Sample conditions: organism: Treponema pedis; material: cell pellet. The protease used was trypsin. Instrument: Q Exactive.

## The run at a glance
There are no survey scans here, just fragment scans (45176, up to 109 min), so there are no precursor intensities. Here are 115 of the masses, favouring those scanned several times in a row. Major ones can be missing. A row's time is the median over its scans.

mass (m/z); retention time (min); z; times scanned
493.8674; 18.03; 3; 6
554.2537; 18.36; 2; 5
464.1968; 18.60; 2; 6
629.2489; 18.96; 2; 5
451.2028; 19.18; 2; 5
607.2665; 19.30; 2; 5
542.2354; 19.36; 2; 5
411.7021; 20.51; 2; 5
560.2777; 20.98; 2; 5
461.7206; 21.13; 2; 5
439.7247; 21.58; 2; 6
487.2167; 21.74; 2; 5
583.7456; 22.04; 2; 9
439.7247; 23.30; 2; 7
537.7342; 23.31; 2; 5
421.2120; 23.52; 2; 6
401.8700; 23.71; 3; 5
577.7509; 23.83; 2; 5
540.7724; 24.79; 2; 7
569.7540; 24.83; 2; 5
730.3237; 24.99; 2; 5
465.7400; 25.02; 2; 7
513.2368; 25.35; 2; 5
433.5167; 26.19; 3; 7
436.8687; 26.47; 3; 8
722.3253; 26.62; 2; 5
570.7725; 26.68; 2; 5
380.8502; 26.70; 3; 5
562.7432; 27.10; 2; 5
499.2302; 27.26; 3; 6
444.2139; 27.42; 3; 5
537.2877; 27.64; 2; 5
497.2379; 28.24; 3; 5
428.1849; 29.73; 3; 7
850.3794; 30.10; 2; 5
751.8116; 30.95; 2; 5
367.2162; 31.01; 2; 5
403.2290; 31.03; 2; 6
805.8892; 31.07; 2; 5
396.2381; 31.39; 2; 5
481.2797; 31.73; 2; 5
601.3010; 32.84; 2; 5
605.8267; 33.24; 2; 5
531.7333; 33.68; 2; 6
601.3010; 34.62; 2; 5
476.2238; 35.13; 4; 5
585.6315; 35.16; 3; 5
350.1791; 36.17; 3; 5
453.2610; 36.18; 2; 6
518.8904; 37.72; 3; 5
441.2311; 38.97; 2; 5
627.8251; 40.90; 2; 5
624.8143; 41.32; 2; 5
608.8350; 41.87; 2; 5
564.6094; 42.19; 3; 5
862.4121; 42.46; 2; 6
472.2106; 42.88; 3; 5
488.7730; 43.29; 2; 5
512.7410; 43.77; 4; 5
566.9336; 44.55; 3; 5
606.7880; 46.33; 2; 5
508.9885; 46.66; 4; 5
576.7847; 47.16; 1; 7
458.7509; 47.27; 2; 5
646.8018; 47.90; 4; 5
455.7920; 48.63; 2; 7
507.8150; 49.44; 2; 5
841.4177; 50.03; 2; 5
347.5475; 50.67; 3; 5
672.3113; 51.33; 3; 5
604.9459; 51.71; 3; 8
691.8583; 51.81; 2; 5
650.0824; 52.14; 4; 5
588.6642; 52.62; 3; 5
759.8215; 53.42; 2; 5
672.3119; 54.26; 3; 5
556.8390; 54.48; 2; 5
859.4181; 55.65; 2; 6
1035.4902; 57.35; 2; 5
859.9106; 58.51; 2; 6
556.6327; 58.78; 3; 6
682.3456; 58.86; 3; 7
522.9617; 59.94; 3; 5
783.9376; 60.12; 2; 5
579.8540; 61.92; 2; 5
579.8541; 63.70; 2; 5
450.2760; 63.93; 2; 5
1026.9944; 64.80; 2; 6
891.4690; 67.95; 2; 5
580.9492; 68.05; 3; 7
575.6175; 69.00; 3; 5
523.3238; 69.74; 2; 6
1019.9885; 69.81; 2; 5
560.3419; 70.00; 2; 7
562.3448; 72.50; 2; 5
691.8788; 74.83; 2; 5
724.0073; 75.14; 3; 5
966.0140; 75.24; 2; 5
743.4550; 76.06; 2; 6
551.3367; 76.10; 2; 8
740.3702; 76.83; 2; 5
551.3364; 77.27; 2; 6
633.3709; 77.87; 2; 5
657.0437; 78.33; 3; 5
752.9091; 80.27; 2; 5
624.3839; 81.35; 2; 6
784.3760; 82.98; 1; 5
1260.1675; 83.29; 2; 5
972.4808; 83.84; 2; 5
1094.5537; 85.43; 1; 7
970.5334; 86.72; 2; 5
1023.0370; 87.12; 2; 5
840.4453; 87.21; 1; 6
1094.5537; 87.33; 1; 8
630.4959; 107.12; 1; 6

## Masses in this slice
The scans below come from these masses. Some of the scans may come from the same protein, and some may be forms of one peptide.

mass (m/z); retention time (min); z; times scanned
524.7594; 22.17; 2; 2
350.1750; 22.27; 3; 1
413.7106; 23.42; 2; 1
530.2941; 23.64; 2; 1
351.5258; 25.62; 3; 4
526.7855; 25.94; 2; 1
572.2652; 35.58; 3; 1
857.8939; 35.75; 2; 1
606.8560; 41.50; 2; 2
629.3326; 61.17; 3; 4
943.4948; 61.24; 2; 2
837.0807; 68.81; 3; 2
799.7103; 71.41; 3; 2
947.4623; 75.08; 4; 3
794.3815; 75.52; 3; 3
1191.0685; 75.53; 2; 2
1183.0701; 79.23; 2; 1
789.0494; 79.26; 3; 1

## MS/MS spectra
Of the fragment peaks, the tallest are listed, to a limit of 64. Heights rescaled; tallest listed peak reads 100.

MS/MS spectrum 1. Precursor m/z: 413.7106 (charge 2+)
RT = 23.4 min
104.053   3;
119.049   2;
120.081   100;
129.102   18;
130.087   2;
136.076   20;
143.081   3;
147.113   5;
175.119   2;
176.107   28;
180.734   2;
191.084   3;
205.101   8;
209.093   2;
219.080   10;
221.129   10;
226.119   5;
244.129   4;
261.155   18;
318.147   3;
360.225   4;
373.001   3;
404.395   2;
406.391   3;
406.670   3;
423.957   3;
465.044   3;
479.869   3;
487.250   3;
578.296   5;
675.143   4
Top candidate: FTSMVNK
Posterior probability: 95%
From: (R)-2-hydroxyglutaryl-CoA dehydratase subunit beta (TPE_0431, S5ZK33, Treponema pedis)
Interpreted peaks: Imm-F 120.081, y1-H2O 129.102, y2 261.155, a2 221.129, int(SM) 219.080, y1 147.113, y5 578.296, y2-NH3 244.129, y3 360.225, int(SM-CO) 191.084, b3-H2O 318.147, Imm-M 104.053, y1-NH3 130.087

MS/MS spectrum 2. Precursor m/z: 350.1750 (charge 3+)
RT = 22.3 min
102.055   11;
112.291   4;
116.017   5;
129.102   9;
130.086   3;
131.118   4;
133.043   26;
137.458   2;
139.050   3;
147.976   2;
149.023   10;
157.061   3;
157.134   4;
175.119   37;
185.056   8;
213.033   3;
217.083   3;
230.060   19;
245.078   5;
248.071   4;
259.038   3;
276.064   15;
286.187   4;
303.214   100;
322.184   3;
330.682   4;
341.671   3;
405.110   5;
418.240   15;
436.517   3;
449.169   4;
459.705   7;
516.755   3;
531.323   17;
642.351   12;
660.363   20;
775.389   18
Top candidate: LC[Carbamidomethyl]DELDKR
Posterior probability: 99%
From: (R)-2-hydroxyglutaryl-CoA dehydratase subunit beta (TPE_0431, S5ZK33, Treponema pedis)
Interpreted peaks: y2 303.214, y1 175.119, Imm-C(cam) 133.043, y5 660.363, y6 775.389, y4 531.323, y3 418.240, int(C[Carbamidomethyl]D) 276.064, y5-H2O 642.351, Imm-E 102.055, y7-NH3++ 459.705, int(DE) 245.078, y2-NH3 286.187, y5++ 330.682, int(C[Carbamidomethyl]D-CO) 248.071, int(DE-CO) 217.083

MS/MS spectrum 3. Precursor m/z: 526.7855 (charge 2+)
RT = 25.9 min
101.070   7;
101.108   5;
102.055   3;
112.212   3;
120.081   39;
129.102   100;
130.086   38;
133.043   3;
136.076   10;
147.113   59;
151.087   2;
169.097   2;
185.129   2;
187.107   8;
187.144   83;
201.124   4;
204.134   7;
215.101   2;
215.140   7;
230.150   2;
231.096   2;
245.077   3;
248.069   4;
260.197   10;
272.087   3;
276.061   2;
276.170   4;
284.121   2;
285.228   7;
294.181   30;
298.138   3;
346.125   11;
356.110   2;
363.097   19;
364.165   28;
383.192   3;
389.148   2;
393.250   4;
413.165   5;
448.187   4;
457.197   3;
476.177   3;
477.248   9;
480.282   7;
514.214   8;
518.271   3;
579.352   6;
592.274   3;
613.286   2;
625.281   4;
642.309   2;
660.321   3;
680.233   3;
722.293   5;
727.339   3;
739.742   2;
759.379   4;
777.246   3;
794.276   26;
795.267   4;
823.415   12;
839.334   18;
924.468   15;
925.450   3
Top candidate: KTEDVSVFK
Posterior probability: 99%
From: (R)-2-hydroxyglutaryl-CoA dehydratase subunit beta (TPE_0431, S5ZK33, Treponema pedis)
Interpreted peaks: y1-H2O 129.102, y1 147.113, Imm-F 120.081, y1-NH3 130.086, y2 294.181, y8 924.468, y7 823.415, int(TED) 346.125, y4 480.282, y5 579.352, a1 101.108, y3 393.250, y2-H2O 276.170, b6 660.321, parent-NH3++ 518.271, Imm-E 102.055, b4-NH3 457.197, b2 230.150, b6-H2O 642.309

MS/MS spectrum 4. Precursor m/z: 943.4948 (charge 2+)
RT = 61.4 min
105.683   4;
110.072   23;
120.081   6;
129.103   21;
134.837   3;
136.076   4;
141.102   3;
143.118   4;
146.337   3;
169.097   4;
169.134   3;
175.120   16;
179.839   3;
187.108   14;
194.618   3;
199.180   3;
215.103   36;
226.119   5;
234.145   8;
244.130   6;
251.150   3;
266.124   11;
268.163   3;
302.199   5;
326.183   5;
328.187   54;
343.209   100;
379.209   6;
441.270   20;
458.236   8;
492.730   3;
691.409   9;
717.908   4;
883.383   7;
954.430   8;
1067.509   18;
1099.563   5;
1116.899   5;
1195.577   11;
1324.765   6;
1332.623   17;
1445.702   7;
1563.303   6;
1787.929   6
Top candidate: DVLLIHQIAFYDDPAR
Posterior probability: 99%
From: (R)-2-hydroxyglutaryl-CoA dehydratase subunit beta (TPE_0431, S5ZK33, Treponema pedis)
Interpreted peaks: y3 343.209, b3 328.187, b2 215.103, Imm-H 110.072, b4 441.270, y9 1067.509, y11 1332.623, y1 175.120, a2 187.108, y10 1195.577, int(HQ) 266.124, b6 691.409, y4 458.236, y8 954.430, y7 883.383, y12 1445.702, int(IHQ) 379.209, Imm-F 120.081, y3-NH3 326.183, int(PA) 169.097, Imm-Y 136.076, int(PA-CO) 141.102, int(IH) 251.150

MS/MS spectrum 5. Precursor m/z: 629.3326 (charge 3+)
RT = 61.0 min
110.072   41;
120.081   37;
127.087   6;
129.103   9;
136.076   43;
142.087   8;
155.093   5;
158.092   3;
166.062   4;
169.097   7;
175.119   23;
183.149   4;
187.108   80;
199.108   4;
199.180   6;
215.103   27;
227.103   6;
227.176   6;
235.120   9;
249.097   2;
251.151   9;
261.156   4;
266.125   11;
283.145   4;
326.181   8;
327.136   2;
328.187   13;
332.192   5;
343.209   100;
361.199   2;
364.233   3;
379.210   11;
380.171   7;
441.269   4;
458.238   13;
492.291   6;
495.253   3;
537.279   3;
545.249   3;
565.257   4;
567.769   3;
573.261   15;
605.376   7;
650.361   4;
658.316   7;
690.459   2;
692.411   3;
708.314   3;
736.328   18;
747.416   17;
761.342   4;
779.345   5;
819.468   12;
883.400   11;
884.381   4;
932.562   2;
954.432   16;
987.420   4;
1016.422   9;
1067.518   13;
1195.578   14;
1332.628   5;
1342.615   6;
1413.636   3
The same neutral mass as scan 4, at another charge and at about the same time. The peaks in common include that scan's y1, y3, y4, y7, y8, y9, y10 and y11.
Top candidate: DVLLIHQIAFYDDPAR
Posterior probability: 99%
From: (R)-2-hydroxyglutaryl-CoA dehydratase subunit beta (TPE_0431, S5ZK33, Treponema pedis)
Interpreted peaks: y3 343.209, a2 187.108, Imm-Y 136.076, Imm-H 110.072, Imm-F 120.081, b2 215.103, y1 175.119, y6 736.328, y8 954.432, y5 573.261, y10 1195.578, y4 458.238, y9 1067.518, b3 328.187, b7 819.468, y7 883.400, int(IHQ) 379.210, int(HQ) 266.125, int(IH) 251.151, y3-NH3 326.181, int(PA) 169.097, y11-NH3++ 658.316, int(LIHQ) 492.291, int(LL) 227.176, int(LL-CO) 199.180, y11 1332.628, b4 441.269, int(LIH) 364.233, y1-NH3 158.092, b8 932.562
Probably co-isolated: HPYFYAPELLYYANK [z=3] - b2 235.120, y2 261.156, y3 332.192, y4 495.253, b4 545.249, b5 708.314

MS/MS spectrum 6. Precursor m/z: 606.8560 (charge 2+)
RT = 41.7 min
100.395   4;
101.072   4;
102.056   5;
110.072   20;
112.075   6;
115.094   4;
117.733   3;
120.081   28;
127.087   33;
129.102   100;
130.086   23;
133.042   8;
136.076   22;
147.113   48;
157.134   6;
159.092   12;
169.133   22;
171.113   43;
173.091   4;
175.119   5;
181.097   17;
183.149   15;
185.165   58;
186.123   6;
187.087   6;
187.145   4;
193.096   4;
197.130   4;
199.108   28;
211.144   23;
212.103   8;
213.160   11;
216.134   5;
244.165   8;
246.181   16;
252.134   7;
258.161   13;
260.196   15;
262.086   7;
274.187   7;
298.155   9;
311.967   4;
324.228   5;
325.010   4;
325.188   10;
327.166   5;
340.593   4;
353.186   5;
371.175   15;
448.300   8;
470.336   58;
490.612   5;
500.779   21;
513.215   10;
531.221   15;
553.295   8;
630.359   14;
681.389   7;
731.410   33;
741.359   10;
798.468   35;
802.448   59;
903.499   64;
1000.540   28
Top candidate: VLPTATC[Carbamidomethyl]PLIK
Posterior probability: 99%
From: (R)-2-hydroxyglutaryl-CoA dehydratase subunit beta (TPE_0431, S5ZK33, Treponema pedis)
Interpreted peaks: y1-H2O 129.102, y8 903.499, y7 802.448, a2 185.165, y4 470.336, y1 147.113, y6 731.410, y9 1000.540, y1-NH3 130.086, y9++ 500.779, int(C[Carbamidomethyl]PL) 371.175, int(PTATC[Carbamidomethyl]) 531.221, y2 260.196, y5 630.359, b2 213.160, Imm-C(cam) 133.042, int(PLI) 324.228

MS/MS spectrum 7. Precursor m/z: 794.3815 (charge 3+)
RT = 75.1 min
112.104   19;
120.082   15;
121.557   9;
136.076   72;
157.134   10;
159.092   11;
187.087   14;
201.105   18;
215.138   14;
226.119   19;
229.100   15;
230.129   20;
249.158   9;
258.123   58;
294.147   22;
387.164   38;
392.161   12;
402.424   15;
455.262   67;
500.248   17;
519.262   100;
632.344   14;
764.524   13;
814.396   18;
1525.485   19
Top candidate: AWEILAEDAPMYIMDIPQM[Oxidation]K
Posterior probability: 90%
From: (R)-2-hydroxyglutaryl-CoA dehydratase subunit beta (TPE_0431, S5ZK33, Treponema pedis)
Interpreted peaks: y4 519.262, Imm-Y 136.076, y4-CH4SO 455.262, b2 258.123, b3 387.164, y2 294.147, a2 230.129, int(PQ) 226.119, int(PM-CO) 201.105, b4 500.248, int(PM) 229.100, y5 632.344, int(PMY) 392.161, Imm-W 159.092

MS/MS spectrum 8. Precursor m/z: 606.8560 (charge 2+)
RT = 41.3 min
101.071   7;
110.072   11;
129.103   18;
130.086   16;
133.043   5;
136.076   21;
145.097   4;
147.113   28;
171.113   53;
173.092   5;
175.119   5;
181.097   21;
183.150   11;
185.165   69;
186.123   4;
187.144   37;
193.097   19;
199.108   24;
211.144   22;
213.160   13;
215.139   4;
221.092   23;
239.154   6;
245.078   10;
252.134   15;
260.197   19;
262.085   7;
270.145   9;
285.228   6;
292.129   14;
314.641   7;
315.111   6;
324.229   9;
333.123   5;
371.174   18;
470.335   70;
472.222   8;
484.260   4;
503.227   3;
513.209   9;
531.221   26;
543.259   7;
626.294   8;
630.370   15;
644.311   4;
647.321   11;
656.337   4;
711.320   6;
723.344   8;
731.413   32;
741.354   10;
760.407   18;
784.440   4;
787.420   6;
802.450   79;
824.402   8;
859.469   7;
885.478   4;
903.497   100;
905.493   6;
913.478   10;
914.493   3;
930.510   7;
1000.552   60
Same precursor as scan 6 and at about the same time. The peaks in common include that scan's y1, y2, y4, y5, y6, y7, y8 and y9.
Top candidate: VLPTATC[Carbamidomethyl]PLIK
Posterior probability: 99%
From: (R)-2-hydroxyglutaryl-CoA dehydratase subunit beta (TPE_0431, S5ZK33, Treponema pedis)
Interpreted peaks: y8 903.497, y7 802.450, y4 470.335, a2 185.165, y9 1000.552, int(PT-CO) 171.113, y6 731.413, y1 147.113, int(PTATC[Carbamidomethyl]) 531.221, int(PT) 199.108, int(LP) 211.144, int(PT-H2O) 181.097, y2 260.197, y1-H2O 129.103, int(C[Carbamidomethyl]PL) 371.174, y1-NH3 130.086, y5 630.370, int(PTA-H2O) 252.134, b2 213.160, int(LP-CO) 183.150, int(PLI) 324.229, int(PTA) 270.145, int(TC[Carbamidomethyl]PL) 472.222, int(TC[Carbamidomethyl]) 262.085, int(ATC[Carbamidomethyl]-H2O) 315.111, int(ATC[Carbamidomethyl]) 333.123, Imm-C(cam) 133.043, int(TA) 173.092, int(C[Carbamidomethyl]PLI) 484.260, int(TA-CO) 145.097, y7-H2O 784.440

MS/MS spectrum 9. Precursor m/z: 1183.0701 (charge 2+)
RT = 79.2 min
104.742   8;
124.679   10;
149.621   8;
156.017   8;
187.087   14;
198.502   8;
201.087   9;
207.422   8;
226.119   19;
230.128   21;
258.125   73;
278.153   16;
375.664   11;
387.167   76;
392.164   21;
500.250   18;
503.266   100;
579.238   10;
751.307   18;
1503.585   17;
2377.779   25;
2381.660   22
Against scan 7, this peptide measures about 16.00 Da lighter. The peaks in common include scan 7's b2, b3 and b4. Shifted by that mass: scan 7's y2 to 278.153, y4 to 503.266.
Top candidate: AWEILAEDAPMYIMDIPQMK
Posterior probability: 90%
From: (R)-2-hydroxyglutaryl-CoA dehydratase subunit beta (TPE_0431, S5ZK33, Treponema pedis)
Interpreted peaks: y4 503.266, b3 387.167, b2 258.125, a2 230.128, int(PMY) 392.164, int(PQ) 226.119, b4 500.250, y2 278.153, int(AE) 201.087

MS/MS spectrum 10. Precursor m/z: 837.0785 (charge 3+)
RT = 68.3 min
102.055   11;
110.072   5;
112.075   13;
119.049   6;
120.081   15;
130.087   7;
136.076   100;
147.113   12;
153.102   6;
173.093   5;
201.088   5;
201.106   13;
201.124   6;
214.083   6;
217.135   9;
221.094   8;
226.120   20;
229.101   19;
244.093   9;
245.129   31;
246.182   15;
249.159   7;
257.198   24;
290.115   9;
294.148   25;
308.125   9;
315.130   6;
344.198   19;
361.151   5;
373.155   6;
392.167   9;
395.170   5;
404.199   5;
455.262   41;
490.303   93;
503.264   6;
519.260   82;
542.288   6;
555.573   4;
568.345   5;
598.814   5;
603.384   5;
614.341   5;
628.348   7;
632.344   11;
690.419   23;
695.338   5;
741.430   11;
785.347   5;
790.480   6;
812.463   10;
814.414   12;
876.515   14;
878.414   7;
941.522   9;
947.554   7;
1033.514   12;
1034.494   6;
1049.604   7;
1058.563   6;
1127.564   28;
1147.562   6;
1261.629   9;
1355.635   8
Against scan 7, this peptide measures about 128.09 Da heavier. Shared peaks include that scan's y2, y4 and y5. Shifted by that mass: that scan's b4 to 628.348 (b5 here).
Top candidate: KAWEILAEDAPMYIMDIPQM[Oxidation]K
Posterior probability: 99%
From: (R)-2-hydroxyglutaryl-CoA dehydratase subunit beta (TPE_0431, S5ZK33, Treponema pedis)
Interpreted peaks: Imm-Y 136.076, y4 519.260, y4-CH4SO 455.262, b10 1127.564, y2 294.148, y7-CH4SO 814.414, y1 147.113, y5 632.344, Imm-E 102.055, b6 741.430, b7 812.463, int(PMY) 392.167, b8 941.522, b5 628.348, y1-NH3 130.087, y7 878.414, int(PQM[Oxidation]) 373.155, y3-H2O 404.199, y5-CH4SO 568.345
Probably co-isolated: YGSALISHGFLNEATASVSLPFVK [z=3] - b2 221.094, y2 246.182, b3 308.125, y4 490.303, y5 603.384, y6 690.419, y8 876.515, y9 947.554, b10 1033.514

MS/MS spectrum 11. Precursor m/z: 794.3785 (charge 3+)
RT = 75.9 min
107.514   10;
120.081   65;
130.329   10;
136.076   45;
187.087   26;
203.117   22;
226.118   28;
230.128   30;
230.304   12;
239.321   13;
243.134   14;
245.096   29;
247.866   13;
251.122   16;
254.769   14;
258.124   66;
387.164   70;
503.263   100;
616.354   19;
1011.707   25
Top candidate: AWEILAEDAPMYIM[Oxidation]DIPQMK
Posterior probability: 40%
Alternative assignments: AWEILAEDAPM[Oxidation]YIMDIPQMK [20%]
Positional isomers that this scan does not fully resolve.
From: (R)-2-hydroxyglutaryl-CoA dehydratase subunit beta (TPE_0431, S5ZK33, Treponema pedis), if the peptide is right
Interpreted peaks under the best match: y4 503.263, b3 387.164, b2 258.124, Imm-Y 136.076, a2 230.128, int(PQ) 226.118, y5 616.354, int(EI) 243.134

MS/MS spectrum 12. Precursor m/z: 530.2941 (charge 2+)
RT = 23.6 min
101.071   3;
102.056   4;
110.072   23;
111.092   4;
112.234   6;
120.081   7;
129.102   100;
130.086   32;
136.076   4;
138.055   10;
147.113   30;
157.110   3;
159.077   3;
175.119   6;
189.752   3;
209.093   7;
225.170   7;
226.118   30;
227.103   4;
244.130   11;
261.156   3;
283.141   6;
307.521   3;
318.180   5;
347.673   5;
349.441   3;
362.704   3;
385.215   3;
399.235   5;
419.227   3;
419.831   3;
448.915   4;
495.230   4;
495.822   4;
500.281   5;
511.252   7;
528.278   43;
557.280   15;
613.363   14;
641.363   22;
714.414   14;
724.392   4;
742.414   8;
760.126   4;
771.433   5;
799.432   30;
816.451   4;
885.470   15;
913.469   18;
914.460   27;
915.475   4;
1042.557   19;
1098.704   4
Top candidate: RIEELTGNK
Posterior probability: 99%
From: (R)-2-hydroxyglutaryl-CoA dehydratase subunit beta (TPE_0431, S5ZK33, Treponema pedis)
Interpreted peaks: y1-H2O 129.102, b4 528.278, y1-NH3 130.086, b7 799.432, y1 147.113, b5 641.363, b8 913.469, y8-H2O 885.470, a6 714.414, y2-NH3 244.130, b6 742.414, b4-NH3 511.252, b3 399.235, a4 500.281, a7 771.433, y3 318.180, Imm-E 102.056, y4 419.227, b6-H2O++ 362.704, y2 261.156

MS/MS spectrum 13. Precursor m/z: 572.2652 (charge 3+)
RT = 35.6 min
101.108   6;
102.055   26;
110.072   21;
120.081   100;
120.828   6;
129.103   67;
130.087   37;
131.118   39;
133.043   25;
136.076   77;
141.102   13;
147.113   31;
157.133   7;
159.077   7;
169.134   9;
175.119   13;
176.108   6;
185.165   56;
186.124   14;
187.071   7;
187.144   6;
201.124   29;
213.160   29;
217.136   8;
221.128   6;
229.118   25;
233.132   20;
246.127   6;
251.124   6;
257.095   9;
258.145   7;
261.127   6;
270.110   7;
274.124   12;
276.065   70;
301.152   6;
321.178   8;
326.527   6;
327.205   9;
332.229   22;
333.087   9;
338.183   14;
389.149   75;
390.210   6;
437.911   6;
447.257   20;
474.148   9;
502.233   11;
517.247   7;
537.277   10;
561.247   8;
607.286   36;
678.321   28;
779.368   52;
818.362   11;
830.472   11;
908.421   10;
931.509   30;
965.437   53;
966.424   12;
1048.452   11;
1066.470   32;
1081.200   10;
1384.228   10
Top candidate: LC[Carbamidomethyl]DLFTGETAC[Carbamidomethyl]DGKK
Posterior probability: 99%
From: (R)-2-hydroxyglutaryl-CoA dehydratase subunit beta (TPE_0431, S5ZK33, Treponema pedis)
Interpreted peaks: Imm-F 120.081, b3 389.149, y1-H2O 129.103, y9 965.437, y7 779.368, y1-NH3 130.087, y5 607.286, y10 1066.470, y1 147.113, y6 678.321, Imm-E 102.055, Imm-C(cam) 133.043, y3 332.229, y4 447.257, b2 274.124, b4 502.233, y8 908.421, int(C[Carbamidomethyl]DG) 333.087, a2 246.127, Imm-K 101.108, int(DGK) 301.152

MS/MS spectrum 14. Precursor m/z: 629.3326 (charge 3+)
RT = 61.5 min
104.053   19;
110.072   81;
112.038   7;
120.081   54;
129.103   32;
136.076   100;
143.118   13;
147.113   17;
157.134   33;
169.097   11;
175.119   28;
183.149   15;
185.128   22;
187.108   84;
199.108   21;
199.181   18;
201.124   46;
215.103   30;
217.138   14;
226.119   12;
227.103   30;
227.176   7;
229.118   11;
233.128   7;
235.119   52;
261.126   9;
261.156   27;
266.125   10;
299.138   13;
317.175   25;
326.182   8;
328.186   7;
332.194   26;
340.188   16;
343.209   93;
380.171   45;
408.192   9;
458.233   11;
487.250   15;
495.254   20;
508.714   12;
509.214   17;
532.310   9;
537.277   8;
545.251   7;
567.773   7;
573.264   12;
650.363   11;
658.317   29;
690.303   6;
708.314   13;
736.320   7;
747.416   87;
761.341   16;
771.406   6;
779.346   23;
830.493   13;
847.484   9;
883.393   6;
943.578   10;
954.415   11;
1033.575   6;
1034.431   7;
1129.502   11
The same precursor as scan 5. Shared peaks include scan 5's b3, y1, y3, y4, y5, y6, y7 and y8.
Top candidate: DVLLIHQIAFYDDPAR
Posterior probability: 99%
From: (R)-2-hydroxyglutaryl-CoA dehydratase subunit beta (TPE_0431, S5ZK33, Treponema pedis)
Interpreted peaks: Imm-Y 136.076, y3 343.209, a2 187.108, Imm-H 110.072, Imm-F 120.081, b2 215.103, y11-NH3++ 658.317, y1 175.119, y5 573.264, y8 954.415, y4 458.233, y3-NH3 326.182, b3 328.186, y6 736.320, y7 883.393
Probably co-isolated: HPYFYAPELLYYANK [z=3] - y1 147.113, b2 235.119, y2 261.156, y3 332.194, y4 495.254, b4 545.251, b5 708.314, y6 771.406, b6 779.346

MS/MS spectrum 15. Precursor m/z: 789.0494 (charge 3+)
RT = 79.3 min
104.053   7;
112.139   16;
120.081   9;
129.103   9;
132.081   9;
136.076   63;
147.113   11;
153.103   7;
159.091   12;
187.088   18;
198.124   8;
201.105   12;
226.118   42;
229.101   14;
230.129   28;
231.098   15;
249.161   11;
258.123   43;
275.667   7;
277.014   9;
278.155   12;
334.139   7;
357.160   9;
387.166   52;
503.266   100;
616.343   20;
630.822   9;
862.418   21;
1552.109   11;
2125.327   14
The same neutral mass as scan 9, at another charge and at about the same time. Recurring here: scan 9's b2, b3, y2 and y4.
Top candidate: AWEILAEDAPMYIMDIPQMK
Posterior probability: 90%
From: (R)-2-hydroxyglutaryl-CoA dehydratase subunit beta (TPE_0431, S5ZK33, Treponema pedis)
Interpreted peaks: y4 503.266, Imm-Y 136.076, b3 387.166, b2 258.123, int(PQ) 226.118, a2 230.129, y7 862.418, y5 616.343, int(PM) 229.101, y2 278.155, Imm-W 159.091, int(PM-CO) 201.105, y1 147.113, y1-H2O 129.103, int(PQM) 357.160, int(PQ-CO) 198.124, Imm-M 104.053

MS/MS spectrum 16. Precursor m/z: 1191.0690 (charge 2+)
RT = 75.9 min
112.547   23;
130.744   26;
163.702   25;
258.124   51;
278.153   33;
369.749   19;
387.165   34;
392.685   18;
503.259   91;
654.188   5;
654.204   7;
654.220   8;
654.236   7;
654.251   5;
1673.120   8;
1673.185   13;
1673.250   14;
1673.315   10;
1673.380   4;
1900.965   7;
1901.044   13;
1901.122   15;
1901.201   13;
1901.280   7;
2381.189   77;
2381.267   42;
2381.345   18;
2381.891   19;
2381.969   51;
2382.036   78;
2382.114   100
Top candidate: AWEILAEDAPMYIM[Oxidation]DIPQMK
Posterior probability: 40%
Alternative assignments: AWEILAEDAPM[Oxidation]YIMDIPQMK [15%]
Positional isomers that this scan does not fully resolve.
From: (R)-2-hydroxyglutaryl-CoA dehydratase subunit beta (TPE_0431, S5ZK33, Treponema pedis), if the peptide is right
Interpreted peaks under the best match: y4 503.259, b2 258.124, b3 387.165, y2 278.153

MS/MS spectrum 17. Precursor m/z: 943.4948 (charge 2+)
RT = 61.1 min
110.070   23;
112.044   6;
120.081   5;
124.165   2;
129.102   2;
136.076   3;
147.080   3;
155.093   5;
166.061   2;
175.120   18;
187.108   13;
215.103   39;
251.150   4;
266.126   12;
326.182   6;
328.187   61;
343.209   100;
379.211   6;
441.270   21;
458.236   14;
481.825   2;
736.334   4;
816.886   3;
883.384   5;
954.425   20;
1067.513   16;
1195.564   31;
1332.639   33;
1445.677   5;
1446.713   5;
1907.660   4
Same precursor as scan 4 and at about the same time. The peaks in common include scan 4's y1, y3, y4, y7, y8, y9, y10 and y11.
Top candidate: DVLLIHQIAFYDDPAR
Posterior probability: 99%
From: (R)-2-hydroxyglutaryl-CoA dehydratase subunit beta (TPE_0431, S5ZK33, Treponema pedis)
Interpreted peaks: y3 343.209, b3 328.187, b2 215.103, y11 1332.639, y10 1195.564, Imm-H 110.070, b4 441.270, y8 954.425, y1 175.120, y9 1067.513, y4 458.236, a2 187.108, int(HQ) 266.126, y3-NH3 326.182, int(IHQ) 379.211, Imm-F 120.081, y7 883.384, y6 736.334, int(IH) 251.150, Imm-Y 136.076

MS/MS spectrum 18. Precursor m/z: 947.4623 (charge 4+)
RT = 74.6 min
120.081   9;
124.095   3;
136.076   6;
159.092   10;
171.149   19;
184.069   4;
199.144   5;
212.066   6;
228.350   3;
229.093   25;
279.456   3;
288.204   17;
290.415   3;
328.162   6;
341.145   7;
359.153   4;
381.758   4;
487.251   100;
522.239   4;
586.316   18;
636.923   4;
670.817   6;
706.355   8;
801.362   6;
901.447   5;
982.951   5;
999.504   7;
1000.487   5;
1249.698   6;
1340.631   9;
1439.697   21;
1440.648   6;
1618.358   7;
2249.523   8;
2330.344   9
Top candidate: VVGSFC[Carbamidomethyl]IHVPDEVVVAGGAIATGLC[Carbamidomethyl]SGSQFWVPGGEK
Posterior probability: 60%
From: (R)-2-hydroxyglutaryl-CoA dehydratase subunit beta (TPE_0431, S5ZK33, Treponema pedis), if the peptide is right
Interpreted peaks: y5 487.251, b13 1439.697, a2 171.149, y6 586.316, Imm-W 159.092, Imm-F 120.081, b12 1340.631, int(PGGE) 341.145, b9 999.504, b12++ 670.817, b2 199.144, y8-H2O 901.447

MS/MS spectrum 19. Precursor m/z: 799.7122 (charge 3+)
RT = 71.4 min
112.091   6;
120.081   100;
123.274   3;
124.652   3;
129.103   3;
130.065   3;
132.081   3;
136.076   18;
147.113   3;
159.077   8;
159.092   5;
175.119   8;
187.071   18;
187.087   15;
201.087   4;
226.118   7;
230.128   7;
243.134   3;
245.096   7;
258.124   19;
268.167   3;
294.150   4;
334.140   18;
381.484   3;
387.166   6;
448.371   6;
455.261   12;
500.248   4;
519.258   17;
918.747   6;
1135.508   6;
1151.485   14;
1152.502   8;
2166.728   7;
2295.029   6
Against scan 7, this peptide measures about 15.99 Da heavier. Recurring here: that scan's b2, b3, b4, y2 and y4.
Top candidate: AWEILAEDAPMYIM[Oxidation]DIPQM[Oxidation]K
Posterior probability: 55%
Alternative assignments: AWEILAEDAPM[Oxidation]YIMDIPQM[Oxidation]K [30%]
Positional isomers that this scan does not fully resolve.
From: (R)-2-hydroxyglutaryl-CoA dehydratase subunit beta (TPE_0431, S5ZK33, Treponema pedis)
Interpreted peaks under the best match: b2 258.124, Imm-Y 136.076, y4 519.258, y4-CH4SO 455.261, a2 230.128, b3 387.166, Imm-W 159.092, b4 500.248, y2 294.150, y1 147.113, y1-H2O 129.103

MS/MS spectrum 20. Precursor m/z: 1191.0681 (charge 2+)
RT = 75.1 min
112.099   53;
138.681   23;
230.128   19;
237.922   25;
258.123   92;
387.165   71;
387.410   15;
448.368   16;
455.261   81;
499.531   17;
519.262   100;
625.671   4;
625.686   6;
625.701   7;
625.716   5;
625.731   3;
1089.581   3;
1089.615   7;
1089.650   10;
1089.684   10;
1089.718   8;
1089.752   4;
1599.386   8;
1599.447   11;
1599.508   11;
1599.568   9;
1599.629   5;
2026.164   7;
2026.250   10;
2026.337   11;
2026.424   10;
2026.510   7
Same neutral mass as scan 7, in a different charge state and at about the same time. Shared peaks include scan 7's b2, b3 and y4.
Top candidate: AWEILAEDAPMYIMDIPQM[Oxidation]K
Posterior probability: 60%
From: (R)-2-hydroxyglutaryl-CoA dehydratase subunit beta (TPE_0431, S5ZK33, Treponema pedis), if the peptide is right
Interpreted peaks: y4 519.262, b2 258.123, y4-CH4SO 455.261, b3 387.165, a2 230.128

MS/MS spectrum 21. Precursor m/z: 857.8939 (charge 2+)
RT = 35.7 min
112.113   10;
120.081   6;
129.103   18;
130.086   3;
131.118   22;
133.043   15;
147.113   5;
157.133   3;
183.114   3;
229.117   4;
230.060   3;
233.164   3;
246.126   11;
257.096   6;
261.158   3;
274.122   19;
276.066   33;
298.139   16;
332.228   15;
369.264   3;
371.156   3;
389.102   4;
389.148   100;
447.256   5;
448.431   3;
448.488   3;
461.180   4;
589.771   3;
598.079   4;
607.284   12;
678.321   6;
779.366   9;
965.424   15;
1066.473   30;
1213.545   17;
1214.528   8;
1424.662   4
Same neutral mass as scan 13, at another charge and at about the same time. Shared peaks include that scan's y1, y3, y4, y5, y6, y7, y9 and y10.
Top candidate: LC[Carbamidomethyl]DLFTGETAC[Carbamidomethyl]DGKK
Posterior probability: 99%
From: (R)-2-hydroxyglutaryl-CoA dehydratase subunit beta (TPE_0431, S5ZK33, Treponema pedis)
Interpreted peaks: b3 389.148, int(C[Carbamidomethyl]D) 276.066, y10 1066.473, b2 274.122, y1-H2O 129.103, y11 1213.545, Imm-C(cam) 133.043, y3 332.228, y9 965.424, y5 607.284, a2 246.126, y7 779.366, Imm-F 120.081, y6 678.321, y4 447.256, y1 147.113, int(DL) 229.117, int(C[Carbamidomethyl]DGK) 461.180, int(LF) 261.158, y1-NH3 130.086, int(LF-CO) 233.164

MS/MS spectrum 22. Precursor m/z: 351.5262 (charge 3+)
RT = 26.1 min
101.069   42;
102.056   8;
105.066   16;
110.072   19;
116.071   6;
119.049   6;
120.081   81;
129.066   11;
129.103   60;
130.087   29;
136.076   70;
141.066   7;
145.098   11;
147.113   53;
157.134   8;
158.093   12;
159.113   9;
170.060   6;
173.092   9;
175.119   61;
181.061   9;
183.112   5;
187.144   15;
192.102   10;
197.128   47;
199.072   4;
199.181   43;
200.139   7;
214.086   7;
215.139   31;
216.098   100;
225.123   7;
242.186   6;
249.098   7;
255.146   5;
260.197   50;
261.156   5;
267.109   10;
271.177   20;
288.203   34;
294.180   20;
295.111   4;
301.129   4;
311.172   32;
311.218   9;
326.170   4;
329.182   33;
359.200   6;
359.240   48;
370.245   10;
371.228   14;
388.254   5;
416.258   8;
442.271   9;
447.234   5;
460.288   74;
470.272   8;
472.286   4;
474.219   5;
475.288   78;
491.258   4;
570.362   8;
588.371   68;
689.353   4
Top candidate: KTEDVSVFK
Posterior probability: 95%
From: (R)-2-hydroxyglutaryl-CoA dehydratase subunit beta (TPE_0431, S5ZK33, Treponema pedis)
Interpreted peaks: Imm-F 120.081, y1-H2O 129.103, y1 147.113, y3++ 197.128, y1-NH3 130.087, y2 294.180, Imm-E 102.056, b4 474.219

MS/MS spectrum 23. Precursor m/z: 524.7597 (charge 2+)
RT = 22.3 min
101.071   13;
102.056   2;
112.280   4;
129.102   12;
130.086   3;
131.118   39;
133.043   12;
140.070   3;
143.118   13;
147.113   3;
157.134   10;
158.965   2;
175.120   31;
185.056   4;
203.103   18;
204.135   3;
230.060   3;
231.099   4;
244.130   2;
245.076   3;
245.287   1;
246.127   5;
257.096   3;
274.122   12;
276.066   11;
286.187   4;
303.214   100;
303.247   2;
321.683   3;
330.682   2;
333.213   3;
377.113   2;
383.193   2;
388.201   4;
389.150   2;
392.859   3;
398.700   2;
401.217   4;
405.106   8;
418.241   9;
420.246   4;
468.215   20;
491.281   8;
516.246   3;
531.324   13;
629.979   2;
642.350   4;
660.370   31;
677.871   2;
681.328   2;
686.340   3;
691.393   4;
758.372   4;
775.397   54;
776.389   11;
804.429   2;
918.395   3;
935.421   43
Same neutral mass as scan 2, in a different charge state and at about the same time. Shared peaks include scan 2's y1, y2, y3, y4, y5, y5++ and y6.
Top candidate: LC[Carbamidomethyl]DELDKR
Posterior probability: 99%
From: (R)-2-hydroxyglutaryl-CoA dehydratase subunit beta (TPE_0431, S5ZK33, Treponema pedis)
Interpreted peaks: y2 303.214, y6 775.397, y7 935.421, y1 175.120, y5 660.370, y7++ 468.215, y4 531.324, Imm-C(cam) 133.043, b2 274.122, int(C[Carbamidomethyl]D) 276.066, y3 418.241, int(C[Carbamidomethyl]DE) 405.106, a2 246.127, y6-NH3 758.372, y5-H2O 642.350, y2-NH3 286.187, y6++ 388.201, y3-NH3 401.217, y5-H2O++ 321.683, int(DE) 245.076, y7-NH3 918.395, parent-NH3++ 516.246, b3 389.150, Imm-E 102.056, y5++ 330.682, int(DK) 244.130

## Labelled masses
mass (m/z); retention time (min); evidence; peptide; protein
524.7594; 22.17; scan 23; LC[Carbamidomethyl]DELDKR; (R)-2-hydroxyglutaryl-CoA dehydratase subunit beta (S5ZK33)
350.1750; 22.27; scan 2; LC[Carbamidomethyl]DELDKR; (R)-2-hydroxyglutaryl-CoA dehydratase subunit beta (S5ZK33)
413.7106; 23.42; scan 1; FTSMVNK; (R)-2-hydroxyglutaryl-CoA dehydratase subunit beta (S5ZK33)
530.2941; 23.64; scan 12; RIEELTGNK; (R)-2-hydroxyglutaryl-CoA dehydratase subunit beta (S5ZK33)
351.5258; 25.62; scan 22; KTEDVSVFK; (R)-2-hydroxyglutaryl-CoA dehydratase subunit beta (S5ZK33)
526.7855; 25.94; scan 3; KTEDVSVFK; (R)-2-hydroxyglutaryl-CoA dehydratase subunit beta (S5ZK33)
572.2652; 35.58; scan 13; LC[Carbamidomethyl]DLFTGETAC[Carbamidomethyl]DGKK; (R)-2-hydroxyglutaryl-CoA dehydratase subunit beta (S5ZK33)
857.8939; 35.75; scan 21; LC[Carbamidomethyl]DLFTGETAC[Carbamidomethyl]DGKK; (R)-2-hydroxyglutaryl-CoA dehydratase subunit beta (S5ZK33)
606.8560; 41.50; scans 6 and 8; VLPTATC[Carbamidomethyl]PLIK; (R)-2-hydroxyglutaryl-CoA dehydratase subunit beta (S5ZK33)
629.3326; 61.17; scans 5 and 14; DVLLIHQIAFYDDPAR; (R)-2-hydroxyglutaryl-CoA dehydratase subunit beta (S5ZK33)
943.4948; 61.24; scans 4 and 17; DVLLIHQIAFYDDPAR; (R)-2-hydroxyglutaryl-CoA dehydratase subunit beta (S5ZK33)
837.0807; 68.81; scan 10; KAWEILAEDAPMYIMDIPQM[Oxidation]K; (R)-2-hydroxyglutaryl-CoA dehydratase subunit beta (S5ZK33)
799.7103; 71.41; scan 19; AWEILAEDAPMYIM[Oxidation]DIPQM[Oxidation]K (site uncertain); (R)-2-hydroxyglutaryl-CoA dehydratase subunit beta (S5ZK33)
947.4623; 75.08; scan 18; VVGSFC[Carbamidomethyl]IHVPDEVVVAGGAIATGLC[Carbamidomethyl]SGSQFWVPGGEK (uncertain); (R)-2-hydroxyglutaryl-CoA dehydratase subunit beta (S5ZK33), if the peptide is right
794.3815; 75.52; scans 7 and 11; AWEILAEDAPMYIMDIPQM[Oxidation]K; (R)-2-hydroxyglutaryl-CoA dehydratase subunit beta (S5ZK33)
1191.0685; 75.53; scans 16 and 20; AWEILAEDAPMYIMDIPQM[Oxidation]K (uncertain); (R)-2-hydroxyglutaryl-CoA dehydratase subunit beta (S5ZK33), if the peptide is right
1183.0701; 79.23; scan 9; AWEILAEDAPMYIMDIPQMK; (R)-2-hydroxyglutaryl-CoA dehydratase subunit beta (S5ZK33)
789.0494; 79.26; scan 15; AWEILAEDAPMYIMDIPQMK; (R)-2-hydroxyglutaryl-CoA dehydratase subunit beta (S5ZK33)

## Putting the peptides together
- Scans 1, 2, 3, 4, 5, 6, 7, 8, 9, 10, 12, 13, 14, 15, 17, 19, 21, 22 and 23: 9 peptides of (R)-2-hydroxyglutaryl-CoA dehydratase subunit beta (TPE_0431, S5ZK33, Treponema pedis). These scans cover residues 102-112, 128-163, 181-189 and 227-266 of its 418 residues. Scans 11, 16, 18 and 20 may belong here too.